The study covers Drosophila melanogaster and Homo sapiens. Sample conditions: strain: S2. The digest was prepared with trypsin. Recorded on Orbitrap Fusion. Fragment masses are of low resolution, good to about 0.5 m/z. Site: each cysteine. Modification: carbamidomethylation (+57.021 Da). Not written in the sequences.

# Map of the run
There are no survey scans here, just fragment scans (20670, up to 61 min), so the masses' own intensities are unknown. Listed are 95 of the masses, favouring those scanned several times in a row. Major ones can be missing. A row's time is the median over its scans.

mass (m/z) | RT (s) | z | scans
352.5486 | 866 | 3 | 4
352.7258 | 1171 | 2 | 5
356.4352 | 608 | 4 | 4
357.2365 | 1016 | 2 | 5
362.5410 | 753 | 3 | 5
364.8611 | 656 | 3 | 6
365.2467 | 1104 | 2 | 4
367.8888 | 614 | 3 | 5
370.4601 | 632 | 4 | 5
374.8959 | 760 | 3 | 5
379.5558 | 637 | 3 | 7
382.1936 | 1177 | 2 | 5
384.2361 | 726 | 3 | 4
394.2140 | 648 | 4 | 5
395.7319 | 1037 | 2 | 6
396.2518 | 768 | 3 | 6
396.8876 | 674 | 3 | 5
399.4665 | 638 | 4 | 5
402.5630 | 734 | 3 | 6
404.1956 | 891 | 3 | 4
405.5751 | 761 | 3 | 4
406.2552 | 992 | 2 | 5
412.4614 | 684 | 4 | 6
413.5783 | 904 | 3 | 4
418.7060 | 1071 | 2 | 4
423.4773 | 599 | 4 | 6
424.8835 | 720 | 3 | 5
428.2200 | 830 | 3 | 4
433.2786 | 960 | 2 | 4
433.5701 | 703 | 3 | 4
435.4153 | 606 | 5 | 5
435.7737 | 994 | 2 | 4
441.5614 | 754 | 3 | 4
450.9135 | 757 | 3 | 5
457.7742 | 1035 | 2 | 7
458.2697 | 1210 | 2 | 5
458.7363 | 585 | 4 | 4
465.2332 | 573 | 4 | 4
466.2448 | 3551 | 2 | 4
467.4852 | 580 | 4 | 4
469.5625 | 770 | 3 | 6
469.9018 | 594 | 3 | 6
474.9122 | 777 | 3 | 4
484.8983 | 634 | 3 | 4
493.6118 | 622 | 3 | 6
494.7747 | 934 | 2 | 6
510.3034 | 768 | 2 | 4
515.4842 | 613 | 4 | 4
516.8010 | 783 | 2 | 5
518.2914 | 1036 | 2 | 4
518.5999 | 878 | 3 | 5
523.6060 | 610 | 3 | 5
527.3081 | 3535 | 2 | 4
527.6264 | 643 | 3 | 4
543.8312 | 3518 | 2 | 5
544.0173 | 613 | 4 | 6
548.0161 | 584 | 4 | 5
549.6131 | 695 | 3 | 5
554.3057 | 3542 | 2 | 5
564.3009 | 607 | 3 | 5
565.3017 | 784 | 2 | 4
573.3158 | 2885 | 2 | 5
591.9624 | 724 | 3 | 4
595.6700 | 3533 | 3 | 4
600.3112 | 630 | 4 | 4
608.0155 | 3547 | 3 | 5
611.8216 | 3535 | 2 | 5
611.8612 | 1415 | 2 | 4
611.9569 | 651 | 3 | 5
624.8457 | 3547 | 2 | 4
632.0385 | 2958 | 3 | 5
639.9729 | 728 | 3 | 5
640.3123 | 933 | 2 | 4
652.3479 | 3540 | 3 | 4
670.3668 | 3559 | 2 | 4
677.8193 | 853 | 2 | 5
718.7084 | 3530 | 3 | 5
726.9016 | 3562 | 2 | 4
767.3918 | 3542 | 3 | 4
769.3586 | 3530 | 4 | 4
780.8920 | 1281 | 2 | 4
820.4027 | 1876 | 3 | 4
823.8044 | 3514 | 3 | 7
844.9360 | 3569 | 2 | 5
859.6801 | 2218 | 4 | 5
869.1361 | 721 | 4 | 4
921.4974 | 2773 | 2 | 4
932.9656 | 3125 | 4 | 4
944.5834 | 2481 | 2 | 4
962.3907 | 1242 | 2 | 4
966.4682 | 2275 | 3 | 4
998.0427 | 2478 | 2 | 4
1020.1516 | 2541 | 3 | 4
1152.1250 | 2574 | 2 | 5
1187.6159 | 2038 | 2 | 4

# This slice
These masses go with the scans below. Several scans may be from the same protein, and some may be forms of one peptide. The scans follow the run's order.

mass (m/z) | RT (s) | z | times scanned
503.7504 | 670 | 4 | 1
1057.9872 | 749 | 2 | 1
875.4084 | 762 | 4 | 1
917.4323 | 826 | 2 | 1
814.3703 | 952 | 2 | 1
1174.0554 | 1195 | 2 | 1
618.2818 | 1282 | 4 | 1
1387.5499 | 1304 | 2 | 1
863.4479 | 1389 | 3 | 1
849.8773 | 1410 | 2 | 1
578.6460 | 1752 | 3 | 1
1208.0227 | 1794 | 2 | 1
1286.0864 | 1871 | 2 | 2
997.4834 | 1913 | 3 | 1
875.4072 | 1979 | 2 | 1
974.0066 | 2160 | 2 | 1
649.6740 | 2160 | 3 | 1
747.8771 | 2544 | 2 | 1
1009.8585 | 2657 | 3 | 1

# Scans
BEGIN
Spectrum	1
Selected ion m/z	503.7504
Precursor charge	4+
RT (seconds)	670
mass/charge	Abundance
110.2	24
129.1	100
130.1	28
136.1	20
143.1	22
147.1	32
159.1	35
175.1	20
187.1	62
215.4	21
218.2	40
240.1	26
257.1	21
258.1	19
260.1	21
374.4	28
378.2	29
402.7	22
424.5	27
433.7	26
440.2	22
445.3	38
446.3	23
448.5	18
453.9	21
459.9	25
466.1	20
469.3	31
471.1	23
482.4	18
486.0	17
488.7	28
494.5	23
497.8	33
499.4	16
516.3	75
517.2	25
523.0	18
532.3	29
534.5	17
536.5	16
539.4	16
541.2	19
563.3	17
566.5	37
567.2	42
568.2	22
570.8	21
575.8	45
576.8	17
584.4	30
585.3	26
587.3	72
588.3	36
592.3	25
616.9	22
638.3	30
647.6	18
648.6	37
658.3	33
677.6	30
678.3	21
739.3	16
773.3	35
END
Candidate peptides: {"HGKNEAAASAGSSADAAAANIK": "99%"}
Protein: BcDNA.LD23634 (BcDNA.LD23634, Q9V3Y5)
Matched peaks: 147.1 = y1, 260.1 = y2, 374.4 = y3, 445.3 = y4, 516.3 = y5, 587.3 = y6, 658.3 = y7, 773.3 = y8, 433.7 = b9^2+, 469.3 = b10^2+, 497.8 = b11^2+, 541.2 = b12^2+, 129.1 = y1-H2O, 517.2 = y5 13C, 588.3 = y6 13C

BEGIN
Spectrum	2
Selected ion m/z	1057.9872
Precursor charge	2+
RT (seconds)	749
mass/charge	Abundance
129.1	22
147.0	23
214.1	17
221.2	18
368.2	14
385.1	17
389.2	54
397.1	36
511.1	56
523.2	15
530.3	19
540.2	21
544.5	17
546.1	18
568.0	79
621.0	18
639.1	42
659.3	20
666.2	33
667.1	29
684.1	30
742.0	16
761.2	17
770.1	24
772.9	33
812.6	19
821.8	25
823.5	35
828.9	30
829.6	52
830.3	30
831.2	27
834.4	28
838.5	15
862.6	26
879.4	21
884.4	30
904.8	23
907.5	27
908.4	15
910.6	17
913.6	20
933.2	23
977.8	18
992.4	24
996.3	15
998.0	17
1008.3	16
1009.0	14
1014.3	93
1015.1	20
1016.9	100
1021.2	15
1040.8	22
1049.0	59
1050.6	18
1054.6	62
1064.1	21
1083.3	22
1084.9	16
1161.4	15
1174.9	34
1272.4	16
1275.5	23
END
Candidate peptides: {"QGGGGGGGGVGVGGM[+15.9949]PSGGGGGGVGNAK": "90%"}
Protein: Discs overgrown protein kinase (dco, O76324)
Matched peaks: 147.0 = y1, 389.2 = y4, 659.3 = y8, 830.3 = y11, 1014.3 = y13, 1161.4 = y14, 1275.5 = y16, 684.1 = b10, 129.1 = y1-H2O, 996.3 = y13-H2O, 397.1 = b6-NH3, 511.1 = b8-NH3, 568.0 = b9-NH3, 666.2 = b10-H2O, 879.4 = b13-H2O, 1083.3 = b15-H2O, 1049.0 = precursor-H2O^2+

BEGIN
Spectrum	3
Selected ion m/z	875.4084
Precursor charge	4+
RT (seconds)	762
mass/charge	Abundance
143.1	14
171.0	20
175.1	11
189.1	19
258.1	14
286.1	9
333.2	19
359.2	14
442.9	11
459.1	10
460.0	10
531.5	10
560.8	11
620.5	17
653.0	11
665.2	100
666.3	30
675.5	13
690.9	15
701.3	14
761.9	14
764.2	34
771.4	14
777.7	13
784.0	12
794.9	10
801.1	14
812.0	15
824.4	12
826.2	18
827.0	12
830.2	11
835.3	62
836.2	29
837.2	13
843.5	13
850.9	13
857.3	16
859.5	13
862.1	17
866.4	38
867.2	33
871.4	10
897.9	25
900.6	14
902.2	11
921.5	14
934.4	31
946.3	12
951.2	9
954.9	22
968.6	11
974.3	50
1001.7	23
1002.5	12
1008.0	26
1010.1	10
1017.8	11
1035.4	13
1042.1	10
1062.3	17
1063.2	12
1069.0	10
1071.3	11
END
Candidate peptides: {"STSTTTGTAADGAESQSQHNSSSTAAQVAVPQHQR": "90%"}
Protein: HECT-type E3 ubiquitin transferase (HUWE1, X2JF73)
Matched peaks: 175.1 = y1, 665.2 = y5, 333.2 = y5^2+, 764.2 = y6, 835.3 = y7, 934.4 = y8, 1062.3 = y9, 784.0 = y15^2+, 974.3 = y29^3+, 189.1 = b2, 171.0 = b2-H2O, 1008.0 = y30^3+ or y19-H2O^2+, 666.3 = y5 13C, 836.2 = y7 13C, 1063.2 = y9 13C

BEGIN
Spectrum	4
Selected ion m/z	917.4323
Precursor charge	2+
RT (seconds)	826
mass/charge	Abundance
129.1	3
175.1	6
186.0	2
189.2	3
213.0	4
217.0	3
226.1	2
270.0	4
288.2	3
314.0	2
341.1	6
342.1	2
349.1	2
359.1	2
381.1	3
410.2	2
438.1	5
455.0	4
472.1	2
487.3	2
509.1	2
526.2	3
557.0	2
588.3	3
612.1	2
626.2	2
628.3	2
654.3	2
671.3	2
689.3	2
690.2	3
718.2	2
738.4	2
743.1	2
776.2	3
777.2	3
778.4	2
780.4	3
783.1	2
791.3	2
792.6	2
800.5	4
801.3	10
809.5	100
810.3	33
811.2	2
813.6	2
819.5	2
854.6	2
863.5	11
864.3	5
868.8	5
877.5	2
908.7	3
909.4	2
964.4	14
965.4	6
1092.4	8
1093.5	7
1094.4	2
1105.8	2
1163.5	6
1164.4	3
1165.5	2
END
Candidate peptides: {"SEPN[+0.9840]GANAQTSSTTQALR": "75%", "SEPNGAN[+0.9840]AQTSSTTQALR": "20%"}
Protein: Polycomb protein Scm (Scm, Q9VHA0)
Matched peaks, taking the likeliest candidate: 175.1 = y1, 288.2 = y2, 588.3 = y5, 863.5 = y8, 964.4 = y9, 1092.4 = y10, 1163.5 = y11, 809.5 = y16^2+, 217.0 = b2, 314.0 = b3, 654.3 = b7-NH3, 189.2 = a2, 864.3 = y8 13C, 965.4 = y9 13C, 1093.5 = y10 13C, 1164.4 = y11 13C

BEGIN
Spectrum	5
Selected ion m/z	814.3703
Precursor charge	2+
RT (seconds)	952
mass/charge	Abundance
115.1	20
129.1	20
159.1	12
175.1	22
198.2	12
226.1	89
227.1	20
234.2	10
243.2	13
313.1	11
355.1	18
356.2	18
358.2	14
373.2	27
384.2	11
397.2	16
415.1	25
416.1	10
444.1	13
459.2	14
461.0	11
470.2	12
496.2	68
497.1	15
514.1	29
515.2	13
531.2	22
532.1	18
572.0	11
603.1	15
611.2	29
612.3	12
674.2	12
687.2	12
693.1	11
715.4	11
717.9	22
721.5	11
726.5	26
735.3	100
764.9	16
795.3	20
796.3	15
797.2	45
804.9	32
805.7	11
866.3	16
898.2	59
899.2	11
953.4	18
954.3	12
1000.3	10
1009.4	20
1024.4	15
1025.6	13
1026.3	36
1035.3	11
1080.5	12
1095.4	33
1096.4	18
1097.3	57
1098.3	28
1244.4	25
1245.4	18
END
Candidate peptides: {"ASPQFAQTGEN[+0.9840]GTYR": "95%"}
Protein: Ubiquitin carboxyl-terminal hydrolase (Usp14, Q9VKZ8)
Matched peaks: 175.1 = y1, 496.2 = y4, 611.2 = y5, 797.2 = y7, 898.2 = y8, 1026.3 = y9, 1097.3 = y10, 1244.4 = y11, 735.3 = y13^2+, 159.1 = b2, 384.2 = b4, 531.2 = b5, 514.1 = b5-NH3, 1000.3 = b10-NH3, 356.2 = a4, 804.9 = precursor-H2O^2+, 497.1 = y4 13C, 515.2 = b5-NH3 13C, 612.3 = y5 13C, 899.2 = y8 13C, 1098.3 = y10 13C, 1245.4 = y11 13C

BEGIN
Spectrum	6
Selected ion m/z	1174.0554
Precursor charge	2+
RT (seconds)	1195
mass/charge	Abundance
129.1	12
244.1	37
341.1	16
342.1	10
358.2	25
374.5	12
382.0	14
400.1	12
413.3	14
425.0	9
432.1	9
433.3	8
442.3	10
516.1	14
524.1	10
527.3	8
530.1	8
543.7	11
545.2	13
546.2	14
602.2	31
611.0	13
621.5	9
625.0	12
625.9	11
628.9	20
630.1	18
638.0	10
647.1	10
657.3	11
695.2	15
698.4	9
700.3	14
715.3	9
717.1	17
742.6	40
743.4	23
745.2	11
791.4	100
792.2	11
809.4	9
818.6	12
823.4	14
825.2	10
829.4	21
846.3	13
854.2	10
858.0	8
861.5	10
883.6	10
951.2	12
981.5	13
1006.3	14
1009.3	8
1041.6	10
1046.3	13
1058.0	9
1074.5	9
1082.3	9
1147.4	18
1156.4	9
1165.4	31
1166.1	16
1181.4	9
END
Candidate peptides: {"KIEATGVFVNDDDNDENINPK": "90%"}
Protein: BcDNA.LD23634 (BcDNA.LD23634, Q9V3Y5)
Matched peaks: 244.1 = y2, 358.2 = y3, 442.3 = b4, 846.3 = b8, 129.1 = y1-H2O, 341.1 = y3-NH3, 742.6 = y13-H2O^2+, 829.4 = y7 or b8-NH3, 1165.4 = precursor-H2O^2+

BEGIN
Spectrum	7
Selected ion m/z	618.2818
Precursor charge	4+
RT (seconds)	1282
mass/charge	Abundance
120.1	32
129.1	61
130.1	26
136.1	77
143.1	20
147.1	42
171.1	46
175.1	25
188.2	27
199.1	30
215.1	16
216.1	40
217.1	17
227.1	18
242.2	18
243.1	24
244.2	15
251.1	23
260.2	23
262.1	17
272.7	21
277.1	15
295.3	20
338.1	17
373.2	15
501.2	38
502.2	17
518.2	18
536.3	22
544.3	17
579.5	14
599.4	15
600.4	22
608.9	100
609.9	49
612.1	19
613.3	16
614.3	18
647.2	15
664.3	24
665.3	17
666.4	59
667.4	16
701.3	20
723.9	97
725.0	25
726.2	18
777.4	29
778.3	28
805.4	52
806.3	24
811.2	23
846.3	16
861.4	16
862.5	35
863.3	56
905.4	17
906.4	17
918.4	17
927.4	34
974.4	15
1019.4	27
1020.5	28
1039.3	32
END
Candidate peptides: {"LKEFVEDYDDERDDSLYYR": "99%"}
Protein: BcDNA.LD23634 (BcDNA.LD23634, Q9V3Y5)
Matched peaks: 175.1 = y1, 338.1 = y2, 501.2 = y3, 614.3 = y4, 701.3 = y5, 544.3 = y8^2+, 608.9 = y9^2+, 666.4 = y10^2+, 723.9 = y11^2+, 805.4 = y12^2+, 863.3 = y13^2+, 927.4 = y14^2+, 242.2 = b2, 518.2 = b4, 861.4 = b7, 599.4 = b5-H2O, 120.1 = Imm-F, 136.1 = Imm-Y, 502.2 = y3 13C

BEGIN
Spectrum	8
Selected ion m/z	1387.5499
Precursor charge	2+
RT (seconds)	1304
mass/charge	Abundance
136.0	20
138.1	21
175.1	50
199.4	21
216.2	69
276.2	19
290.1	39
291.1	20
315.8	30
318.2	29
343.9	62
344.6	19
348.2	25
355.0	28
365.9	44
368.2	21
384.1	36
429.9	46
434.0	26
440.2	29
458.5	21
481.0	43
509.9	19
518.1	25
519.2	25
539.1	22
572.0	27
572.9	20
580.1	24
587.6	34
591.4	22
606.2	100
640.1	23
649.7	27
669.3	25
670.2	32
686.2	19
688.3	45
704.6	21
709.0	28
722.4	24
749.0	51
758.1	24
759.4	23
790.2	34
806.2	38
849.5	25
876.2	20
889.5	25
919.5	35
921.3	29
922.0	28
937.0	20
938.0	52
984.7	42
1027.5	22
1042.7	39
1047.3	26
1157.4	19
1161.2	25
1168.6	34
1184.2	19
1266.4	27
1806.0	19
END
Candidate peptides: {"SQQLDSYDPDMAGTNDDDSISNDDR": "90%"}
Protein: BcDNA.LD23634 (BcDNA.LD23634, Q9V3Y5)
Matched peaks: 175.1 = y1, 290.1 = y2, 519.2 = y4, 606.2 = y5, 806.2 = y7, 921.3 = y8, 919.5 = y17^2+, 216.2 = b2, 343.9 = b3, 572.0 = b5, 440.2 = b4-NH3, 136.0 = Imm-Y

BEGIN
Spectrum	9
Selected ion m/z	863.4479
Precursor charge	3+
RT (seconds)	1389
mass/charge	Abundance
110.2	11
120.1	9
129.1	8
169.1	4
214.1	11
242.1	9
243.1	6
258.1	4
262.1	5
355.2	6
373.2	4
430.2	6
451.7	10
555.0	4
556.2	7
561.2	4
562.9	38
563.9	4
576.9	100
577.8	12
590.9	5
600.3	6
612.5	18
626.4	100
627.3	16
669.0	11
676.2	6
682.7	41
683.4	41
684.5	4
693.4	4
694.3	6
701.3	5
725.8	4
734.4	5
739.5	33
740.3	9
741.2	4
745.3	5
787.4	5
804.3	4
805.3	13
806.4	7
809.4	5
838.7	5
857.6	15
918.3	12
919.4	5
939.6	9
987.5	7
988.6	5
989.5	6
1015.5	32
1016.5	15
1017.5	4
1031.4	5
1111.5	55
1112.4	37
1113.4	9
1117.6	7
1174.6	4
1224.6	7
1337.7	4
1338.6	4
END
Candidate peptides: {"QLIEQVFNKPASTTLNQDEAVSR": "99%"}
Protein: Hsc70Cb, isoform G (Hsp110, M9MSL3)
Matched peaks: 262.1 = y2, 561.2 = y5, 676.2 = y6, 804.3 = y7, 918.3 = y8, 1031.4 = y9, 939.6 = y17^2+, 1117.6 = y20^2+, 242.1 = b2, 355.2 = b3, 612.5 = b5, 787.4 = y7-NH3, 739.5 = y20-H2O^3+, 693.4 = b6-H2O, 1337.7 = b12-H2O, 214.1 = a2, 683.4 = a6, 120.1 = Imm-F, 919.4 = y8 13C

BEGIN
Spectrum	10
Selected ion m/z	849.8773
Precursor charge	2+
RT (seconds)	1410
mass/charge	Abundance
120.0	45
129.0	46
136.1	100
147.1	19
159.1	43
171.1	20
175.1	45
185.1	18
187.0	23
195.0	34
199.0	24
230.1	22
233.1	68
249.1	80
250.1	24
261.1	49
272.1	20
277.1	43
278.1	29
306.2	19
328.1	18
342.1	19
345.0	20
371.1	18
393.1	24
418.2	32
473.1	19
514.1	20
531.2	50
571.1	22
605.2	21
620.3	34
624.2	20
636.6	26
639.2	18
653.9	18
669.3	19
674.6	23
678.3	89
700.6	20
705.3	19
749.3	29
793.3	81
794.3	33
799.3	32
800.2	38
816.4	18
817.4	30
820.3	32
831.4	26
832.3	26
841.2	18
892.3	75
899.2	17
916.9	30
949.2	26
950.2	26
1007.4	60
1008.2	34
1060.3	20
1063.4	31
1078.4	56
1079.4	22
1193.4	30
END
Candidate peptides: {"FIEDMNEAEAATAMR": "95%"}
Protein: Ubiquitin carboxyl-terminal hydrolase (Usp14, Q9VKZ8)
Matched peaks: 175.1 = y1, 306.2 = y2, 620.3 = y6, 749.3 = y7, 820.3 = y8, 1063.4 = y10, 261.1 = b2, 950.2 = b8, 233.1 = a2, 841.2 = precursor-H2O^2+

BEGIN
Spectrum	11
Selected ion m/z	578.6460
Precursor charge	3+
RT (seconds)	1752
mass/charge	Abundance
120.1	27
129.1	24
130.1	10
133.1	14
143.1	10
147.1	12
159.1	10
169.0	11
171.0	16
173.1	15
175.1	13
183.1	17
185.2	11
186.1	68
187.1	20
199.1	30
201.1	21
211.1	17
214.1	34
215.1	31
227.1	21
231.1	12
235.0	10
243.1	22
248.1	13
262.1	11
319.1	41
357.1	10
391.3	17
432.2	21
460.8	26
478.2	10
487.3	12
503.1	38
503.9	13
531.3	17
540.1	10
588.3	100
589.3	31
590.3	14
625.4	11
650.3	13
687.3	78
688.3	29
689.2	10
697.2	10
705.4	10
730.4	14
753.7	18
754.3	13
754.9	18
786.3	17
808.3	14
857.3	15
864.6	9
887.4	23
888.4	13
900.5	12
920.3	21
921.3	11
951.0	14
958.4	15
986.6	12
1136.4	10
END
Candidate peptides: {"NVTSTCIATVVGVLGSR": "99%"}
Protein: Polycomb protein Scm (Scm, Q9VHA0)
Matched peaks: 175.1 = y1, 262.1 = y2, 319.1 = y3, 432.2 = y4, 531.3 = y5, 588.3 = y6, 687.3 = y7, 887.4 = y9, 214.1 = b2, 503.1 = b5, 186.1 = a2, 589.3 = y6 13C, 688.3 = y7 13C, 888.4 = y9 13C

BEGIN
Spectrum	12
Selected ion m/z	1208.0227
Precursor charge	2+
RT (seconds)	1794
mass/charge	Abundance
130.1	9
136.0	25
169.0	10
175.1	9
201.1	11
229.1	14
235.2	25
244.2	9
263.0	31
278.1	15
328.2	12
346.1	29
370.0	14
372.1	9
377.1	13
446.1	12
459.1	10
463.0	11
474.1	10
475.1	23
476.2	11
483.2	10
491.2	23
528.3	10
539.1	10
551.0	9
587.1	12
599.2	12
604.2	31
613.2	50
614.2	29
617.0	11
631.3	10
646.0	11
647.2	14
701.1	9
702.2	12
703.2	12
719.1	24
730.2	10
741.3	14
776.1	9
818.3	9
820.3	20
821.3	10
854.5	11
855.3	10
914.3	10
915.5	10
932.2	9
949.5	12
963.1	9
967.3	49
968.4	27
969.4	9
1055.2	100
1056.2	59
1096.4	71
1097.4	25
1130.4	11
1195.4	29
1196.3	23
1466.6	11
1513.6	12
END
Candidate peptides: {"VYNNPDDMSALVEFTDEEGGGR": "99%"}
Protein: Splicing factor 3A subunit 3 (noi, O46106)
Matched peaks: 175.1 = y1, 346.1 = y4, 475.1 = y5, 604.2 = y6, 820.3 = y8, 967.3 = y9, 1096.4 = y10, 1195.4 = y11, 1466.6 = y14, 914.3 = y17^2+, 963.1 = y18^2+, 263.0 = b2, 377.1 = b3, 491.2 = b4, 703.2 = b6, 818.3 = b7, 328.2 = y4-H2O, 702.2 = y7-NH3, 474.1 = b4-NH3, 932.2 = b8-NH3, 235.2 = a2, 136.0 = Imm-Y, 821.3 = y8 13C, 968.4 = y9 13C, 1097.4 = y10 13C, 1196.3 = y11 13C

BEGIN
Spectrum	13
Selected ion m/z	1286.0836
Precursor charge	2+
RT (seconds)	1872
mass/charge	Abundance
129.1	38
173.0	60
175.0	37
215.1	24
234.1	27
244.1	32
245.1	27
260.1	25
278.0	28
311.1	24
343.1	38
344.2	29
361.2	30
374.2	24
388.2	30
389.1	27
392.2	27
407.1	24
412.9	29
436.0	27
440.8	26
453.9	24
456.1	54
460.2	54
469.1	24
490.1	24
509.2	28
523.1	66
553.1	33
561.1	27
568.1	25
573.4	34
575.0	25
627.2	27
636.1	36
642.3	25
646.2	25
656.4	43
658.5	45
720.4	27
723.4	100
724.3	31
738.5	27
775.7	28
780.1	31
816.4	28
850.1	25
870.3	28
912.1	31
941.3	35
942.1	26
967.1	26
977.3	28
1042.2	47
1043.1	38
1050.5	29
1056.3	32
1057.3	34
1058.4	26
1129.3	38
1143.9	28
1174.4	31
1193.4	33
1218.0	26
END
Candidate peptides: {"TALSTFSNDGTDTMSTAFSISSAMK": "99%"}
Protein: Ubiquitin carboxyl-terminal hydrolase (Usp14, Q9VKZ8)
Matched peaks: 278.0 = y2, 436.0 = y4, 523.1 = y5, 636.1 = y6, 723.4 = y7, 870.3 = y8, 941.3 = y9, 1042.2 = y10, 1129.3 = y11, 173.0 = b2, 260.1 = y2-H2O, 456.1 = b5-H2O, 977.3 = b10-NH3, 724.3 = y7 13C, 1043.1 = y10 13C

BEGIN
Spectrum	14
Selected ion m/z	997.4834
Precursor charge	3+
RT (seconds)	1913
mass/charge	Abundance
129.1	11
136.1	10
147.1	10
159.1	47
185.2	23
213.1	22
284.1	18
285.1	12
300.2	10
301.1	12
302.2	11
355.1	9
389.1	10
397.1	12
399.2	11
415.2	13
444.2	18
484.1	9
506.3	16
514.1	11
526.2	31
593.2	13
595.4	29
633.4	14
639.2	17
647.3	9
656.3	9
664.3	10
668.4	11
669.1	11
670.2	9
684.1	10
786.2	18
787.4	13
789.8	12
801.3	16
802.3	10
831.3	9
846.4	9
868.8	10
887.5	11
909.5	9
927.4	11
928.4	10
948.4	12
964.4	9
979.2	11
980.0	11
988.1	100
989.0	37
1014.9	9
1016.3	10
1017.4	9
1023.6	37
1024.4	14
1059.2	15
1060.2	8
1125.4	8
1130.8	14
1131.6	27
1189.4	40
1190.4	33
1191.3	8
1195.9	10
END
Candidate peptides: {"VLWDSEGSAAPGEIEIFPQYHASPFSR": "99%"}
Protein: Hsc70Cb, isoform G (Hsp110, M9MSL3)
Matched peaks: 506.3 = y4, 593.2 = y5, 664.3 = y6, 801.3 = y7, 964.4 = y8, 1189.4 = y10, 595.4 = y10^2+, 789.8 = y13^2+, 846.4 = y14^2+, 988.1 = y17^2+, 1023.6 = y18^2+, 1059.2 = y19^2+, 1131.6 = y21^2+, 213.1 = b2, 399.2 = b3, 514.1 = b4, 647.3 = y6-NH3, 927.4 = b9-H2O, 185.2 = a2, 136.1 = Imm-Y, 159.1 = Imm-W, 802.3 = y7 13C, 1190.4 = y10 13C

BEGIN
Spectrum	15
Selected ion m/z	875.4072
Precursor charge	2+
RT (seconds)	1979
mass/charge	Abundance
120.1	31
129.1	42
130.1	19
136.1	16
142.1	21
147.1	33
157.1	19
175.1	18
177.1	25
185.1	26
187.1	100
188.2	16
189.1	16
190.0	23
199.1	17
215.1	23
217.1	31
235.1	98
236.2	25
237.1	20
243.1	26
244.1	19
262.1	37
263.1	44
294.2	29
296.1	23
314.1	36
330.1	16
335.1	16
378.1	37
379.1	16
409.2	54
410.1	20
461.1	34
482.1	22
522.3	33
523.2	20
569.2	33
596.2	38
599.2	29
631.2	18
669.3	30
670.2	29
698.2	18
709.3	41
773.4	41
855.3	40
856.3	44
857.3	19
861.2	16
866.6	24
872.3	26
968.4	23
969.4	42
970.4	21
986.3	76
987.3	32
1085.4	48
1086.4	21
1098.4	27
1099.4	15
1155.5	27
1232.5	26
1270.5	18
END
Candidate peptides: {"GFPSEFVNYLNFCR": "99%"}
Protein: Discs overgrown protein kinase (dco, O76324)
Matched peaks: 175.1 = y1, 335.1 = y2, 482.1 = y3, 596.2 = y4, 709.3 = y5, 872.3 = y6, 986.3 = y7, 1085.4 = y8, 1232.5 = y9, 773.4 = y12^2+, 157.1 = y1-H2O, 187.1 = b2-H2O, 861.2 = b8-NH3, 177.1 = a2, 866.6 = precursor-H2O^2+, 120.1 = Imm-F, 136.1 = Imm-Y, 987.3 = y7 13C, 1086.4 = y8 13C

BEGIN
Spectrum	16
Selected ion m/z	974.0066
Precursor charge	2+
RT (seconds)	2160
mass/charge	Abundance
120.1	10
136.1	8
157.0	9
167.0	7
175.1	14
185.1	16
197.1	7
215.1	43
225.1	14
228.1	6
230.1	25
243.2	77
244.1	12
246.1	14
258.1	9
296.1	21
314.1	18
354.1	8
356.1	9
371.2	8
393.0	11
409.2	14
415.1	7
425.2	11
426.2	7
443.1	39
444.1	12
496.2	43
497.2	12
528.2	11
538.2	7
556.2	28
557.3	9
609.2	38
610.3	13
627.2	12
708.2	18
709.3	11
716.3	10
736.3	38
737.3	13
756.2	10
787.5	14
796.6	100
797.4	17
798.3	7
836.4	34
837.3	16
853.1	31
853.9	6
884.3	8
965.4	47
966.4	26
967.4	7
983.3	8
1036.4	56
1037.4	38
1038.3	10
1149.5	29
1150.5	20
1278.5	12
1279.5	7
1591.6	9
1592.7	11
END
Candidate peptides: {"ELLPSEELAEQVLSYAR": "99%"}
Protein: 26S proteasome non-ATPase regulatory subunit 8 (Rpn12, Q9V436)
Matched peaks: 175.1 = y1, 246.1 = y2, 409.2 = y3, 496.2 = y4, 609.2 = y5, 708.2 = y6, 836.4 = y7, 965.4 = y8, 1036.4 = y9, 1149.5 = y10, 1278.5 = y11, 1591.6 = y14, 796.6 = y14^2+, 853.1 = y15^2+, 243.2 = b2, 356.1 = b3, 798.3 = b7, 157.0 = y1-H2O, 228.1 = y2-H2O, 787.5 = y14-H2O^2+, 225.1 = b2-H2O, 215.1 = a2, 425.2 = a4, 136.1 = Imm-Y, 497.2 = y4 13C, 610.3 = y5 13C, 709.3 = y6 13C, 837.3 = y7 13C, 966.4 = y8 13C, 1037.4 = y9 13C, 1150.5 = y10 13C, 1279.5 = y11 13C

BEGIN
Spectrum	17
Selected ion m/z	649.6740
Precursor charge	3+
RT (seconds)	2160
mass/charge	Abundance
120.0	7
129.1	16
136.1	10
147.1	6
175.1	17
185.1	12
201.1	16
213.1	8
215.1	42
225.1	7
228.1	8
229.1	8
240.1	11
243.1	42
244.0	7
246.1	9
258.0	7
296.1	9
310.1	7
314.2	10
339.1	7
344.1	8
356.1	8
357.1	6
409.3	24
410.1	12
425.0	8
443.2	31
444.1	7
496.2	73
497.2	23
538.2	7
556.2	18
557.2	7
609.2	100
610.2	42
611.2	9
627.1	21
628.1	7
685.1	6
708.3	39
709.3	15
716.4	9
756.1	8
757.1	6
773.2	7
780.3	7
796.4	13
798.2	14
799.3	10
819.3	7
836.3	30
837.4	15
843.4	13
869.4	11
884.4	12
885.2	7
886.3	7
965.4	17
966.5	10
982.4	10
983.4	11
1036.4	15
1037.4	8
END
The same neutral mass as scan 16, in a different charge state and at about the same time. Recurring here: scan 16's y2, y4, y5, y6, y7, y8, y9 and y14^2+.
Candidate peptides: {"ELLPSEELAEQVLSYAR": "99%"}
Protein: 26S proteasome non-ATPase regulatory subunit 8 (Rpn12, Q9V436)
Matched peaks: 175.1 = y1, 246.1 = y2, 496.2 = y4, 609.2 = y5, 708.3 = y6, 836.3 = y7, 965.4 = y8, 1036.4 = y9, 796.4 = y14^2+, 243.1 = b2, 356.1 = b3, 798.2 = b7, 982.4 = b9, 556.2 = b10^2+, 228.1 = y2-H2O, 229.1 = y2-NH3, 819.3 = y7-NH3, 225.1 = b2-H2O, 780.3 = b7-H2O, 215.1 = a2, 136.1 = Imm-Y, 497.2 = y4 13C, 610.2 = y5 13C, 709.3 = y6 13C, 837.4 = y7 13C, 966.5 = y8 13C, 1037.4 = y9 13C

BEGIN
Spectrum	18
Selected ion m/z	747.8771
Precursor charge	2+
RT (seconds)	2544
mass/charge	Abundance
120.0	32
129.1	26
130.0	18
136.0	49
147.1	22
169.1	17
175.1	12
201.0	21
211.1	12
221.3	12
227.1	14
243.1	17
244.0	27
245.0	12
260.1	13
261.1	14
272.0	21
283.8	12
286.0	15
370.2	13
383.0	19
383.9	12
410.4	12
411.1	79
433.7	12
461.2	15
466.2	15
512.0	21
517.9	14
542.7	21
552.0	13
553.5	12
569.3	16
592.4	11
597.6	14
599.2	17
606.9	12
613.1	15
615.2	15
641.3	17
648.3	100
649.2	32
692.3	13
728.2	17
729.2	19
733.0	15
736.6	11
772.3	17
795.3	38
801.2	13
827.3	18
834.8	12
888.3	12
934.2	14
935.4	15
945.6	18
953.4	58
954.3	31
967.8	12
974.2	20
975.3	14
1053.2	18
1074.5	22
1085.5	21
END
Candidate peptides: {"[-17.0265]-QWLMGTFPGFSIK": "99%"}
Protein: Splicing factor 3A subunit 3 (noi, O46106)
Matched peaks: 147.1 = y1, 260.1 = y2, 648.3 = y6, 795.3 = y7, 953.4 = y9, 542.7 = y10^2+, 692.3 = y12^2+, 411.1 = b3, 129.1 = y1-H2O, 243.1 = y2-NH3, 935.4 = y9-H2O, 599.2 = b5 or y11^2+, 120.0 = Imm-F, 649.2 = y6 13C, 954.3 = y9 13C

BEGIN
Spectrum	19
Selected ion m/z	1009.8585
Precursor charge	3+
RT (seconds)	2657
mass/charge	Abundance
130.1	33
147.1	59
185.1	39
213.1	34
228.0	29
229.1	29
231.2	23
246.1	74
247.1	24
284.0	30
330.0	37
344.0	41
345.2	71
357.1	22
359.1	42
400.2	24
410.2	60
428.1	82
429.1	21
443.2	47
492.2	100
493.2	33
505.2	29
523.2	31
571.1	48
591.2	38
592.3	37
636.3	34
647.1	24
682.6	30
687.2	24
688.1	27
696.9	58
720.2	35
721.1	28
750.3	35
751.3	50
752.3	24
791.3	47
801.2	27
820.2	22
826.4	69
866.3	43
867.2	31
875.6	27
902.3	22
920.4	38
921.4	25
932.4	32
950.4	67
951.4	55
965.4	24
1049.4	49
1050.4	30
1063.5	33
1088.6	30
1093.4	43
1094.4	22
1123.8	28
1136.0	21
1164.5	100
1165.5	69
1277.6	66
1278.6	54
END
Candidate peptides: {"VLAGSPPQSILDDVQMVLDEEAEVFVVK": "99%"}
Protein: BcDNA.LD23634 (BcDNA.LD23634, Q9V3Y5)
Matched peaks: 147.1 = y1, 246.1 = y2, 345.2 = y3, 492.2 = y4, 591.2 = y5, 720.2 = y6, 791.3 = y7, 920.4 = y8, 1049.4 = y9, 1164.5 = y10, 1277.6 = y11, 213.1 = b2, 284.0 = b3, 428.1 = b5, 750.3 = b8, 950.4 = b10, 1063.5 = b11, 696.9 = b14^2+, 826.4 = b16^2+, 875.6 = b17^2+, 228.0 = y2-H2O, 229.1 = y2-NH3, 902.3 = y8-H2O, 410.2 = b5-H2O, 185.1 = a2, 932.4 = b18^2+ or b10-H2O, 429.1 = b5 13C, 493.2 = y4 13C, 921.4 = y8 13C, 1050.4 = y9 13C, 1165.5 = y10 13C, 1278.6 = y11 13C

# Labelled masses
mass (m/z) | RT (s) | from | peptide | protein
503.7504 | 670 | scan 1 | HGKNEAAASAGSSADAAAANIK | BcDNA.LD23634 (Q9V3Y5)
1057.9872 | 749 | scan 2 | QGGGGGGGGVGVGGM[+15.9949]PSGGGGGGVGNAK | dco
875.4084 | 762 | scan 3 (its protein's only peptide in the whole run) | STSTTTGTAADGAESQSQHNSSSTAAQVAVPQHQR | HUWE1 (rests on one peptide)
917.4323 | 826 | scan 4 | SEPN[+0.9840]GANAQTSSTTQALR (site uncertain) | Scm
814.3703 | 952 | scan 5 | ASPQFAQTGEN[+0.9840]GTYR | Usp14
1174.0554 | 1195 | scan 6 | KIEATGVFVNDDDNDENINPK | BcDNA.LD23634 (Q9V3Y5)
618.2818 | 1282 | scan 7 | LKEFVEDYDDERDDSLYYR | BcDNA.LD23634 (Q9V3Y5)
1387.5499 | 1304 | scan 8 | SQQLDSYDPDMAGTNDDDSISNDDR | BcDNA.LD23634 (Q9V3Y5)
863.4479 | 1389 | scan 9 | QLIEQVFNKPASTTLNQDEAVSR | Hsp110
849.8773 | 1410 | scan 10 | FIEDMNEAEAATAMR | Usp14
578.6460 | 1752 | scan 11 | NVTSTCIATVVGVLGSR | Scm
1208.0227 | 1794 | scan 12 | VYNNPDDMSALVEFTDEEGGGR | noi
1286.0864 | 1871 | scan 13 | TALSTFSNDGTDTMSTAFSISSAMK | Usp14
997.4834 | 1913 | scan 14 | VLWDSEGSAAPGEIEIFPQYHASPFSR | Hsp110
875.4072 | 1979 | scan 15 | GFPSEFVNYLNFCR | dco
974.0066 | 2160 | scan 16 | ELLPSEELAEQVLSYAR | Rpn12
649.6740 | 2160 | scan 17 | ELLPSEELAEQVLSYAR | Rpn12
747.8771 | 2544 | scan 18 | [-17.0265]-QWLMGTFPGFSIK | noi
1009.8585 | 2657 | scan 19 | VLAGSPPQSILDDVQMVLDEEAEVFVVK | BcDNA.LD23634 (Q9V3Y5)

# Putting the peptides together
- Scans 1, 6, 7, 8 and 19: 5 peptides of BcDNA.LD23634 (BcDNA.LD23634, Q9V3Y5). These scans cover residues 495-513, 615-639, 725-745, 855-876 and 952-979 of its 998 residues.
- Scans 2 and 15: 2 peptides of Discs overgrown protein kinase (dco, O76324). These scans cover residues 243-256 and 413-440 of its 440 residues.
- Scans 4 and 11: 2 peptides of Polycomb protein Scm (Scm, Q9VHA0). These scans cover residues 218-234 and 625-642 of its 877 residues.
- Scans 5, 10 and 13: 3 peptides of Ubiquitin carboxyl-terminal hydrolase (Usp14, Q9VKZ8). These scans cover residues 87-101, 130-154 and 178-192 of its 475 residues.
- Scans 9 and 14: 2 peptides of Hsc70Cb, isoform G (Hsp110, M9MSL3). These scans cover residues 349-371 and 401-427 of its 836 residues.
- Scans 12 and 18: 2 peptides of Splicing factor 3A subunit 3 (noi, O46106). These scans cover residues 116-137 and 219-231 of its 503 residues.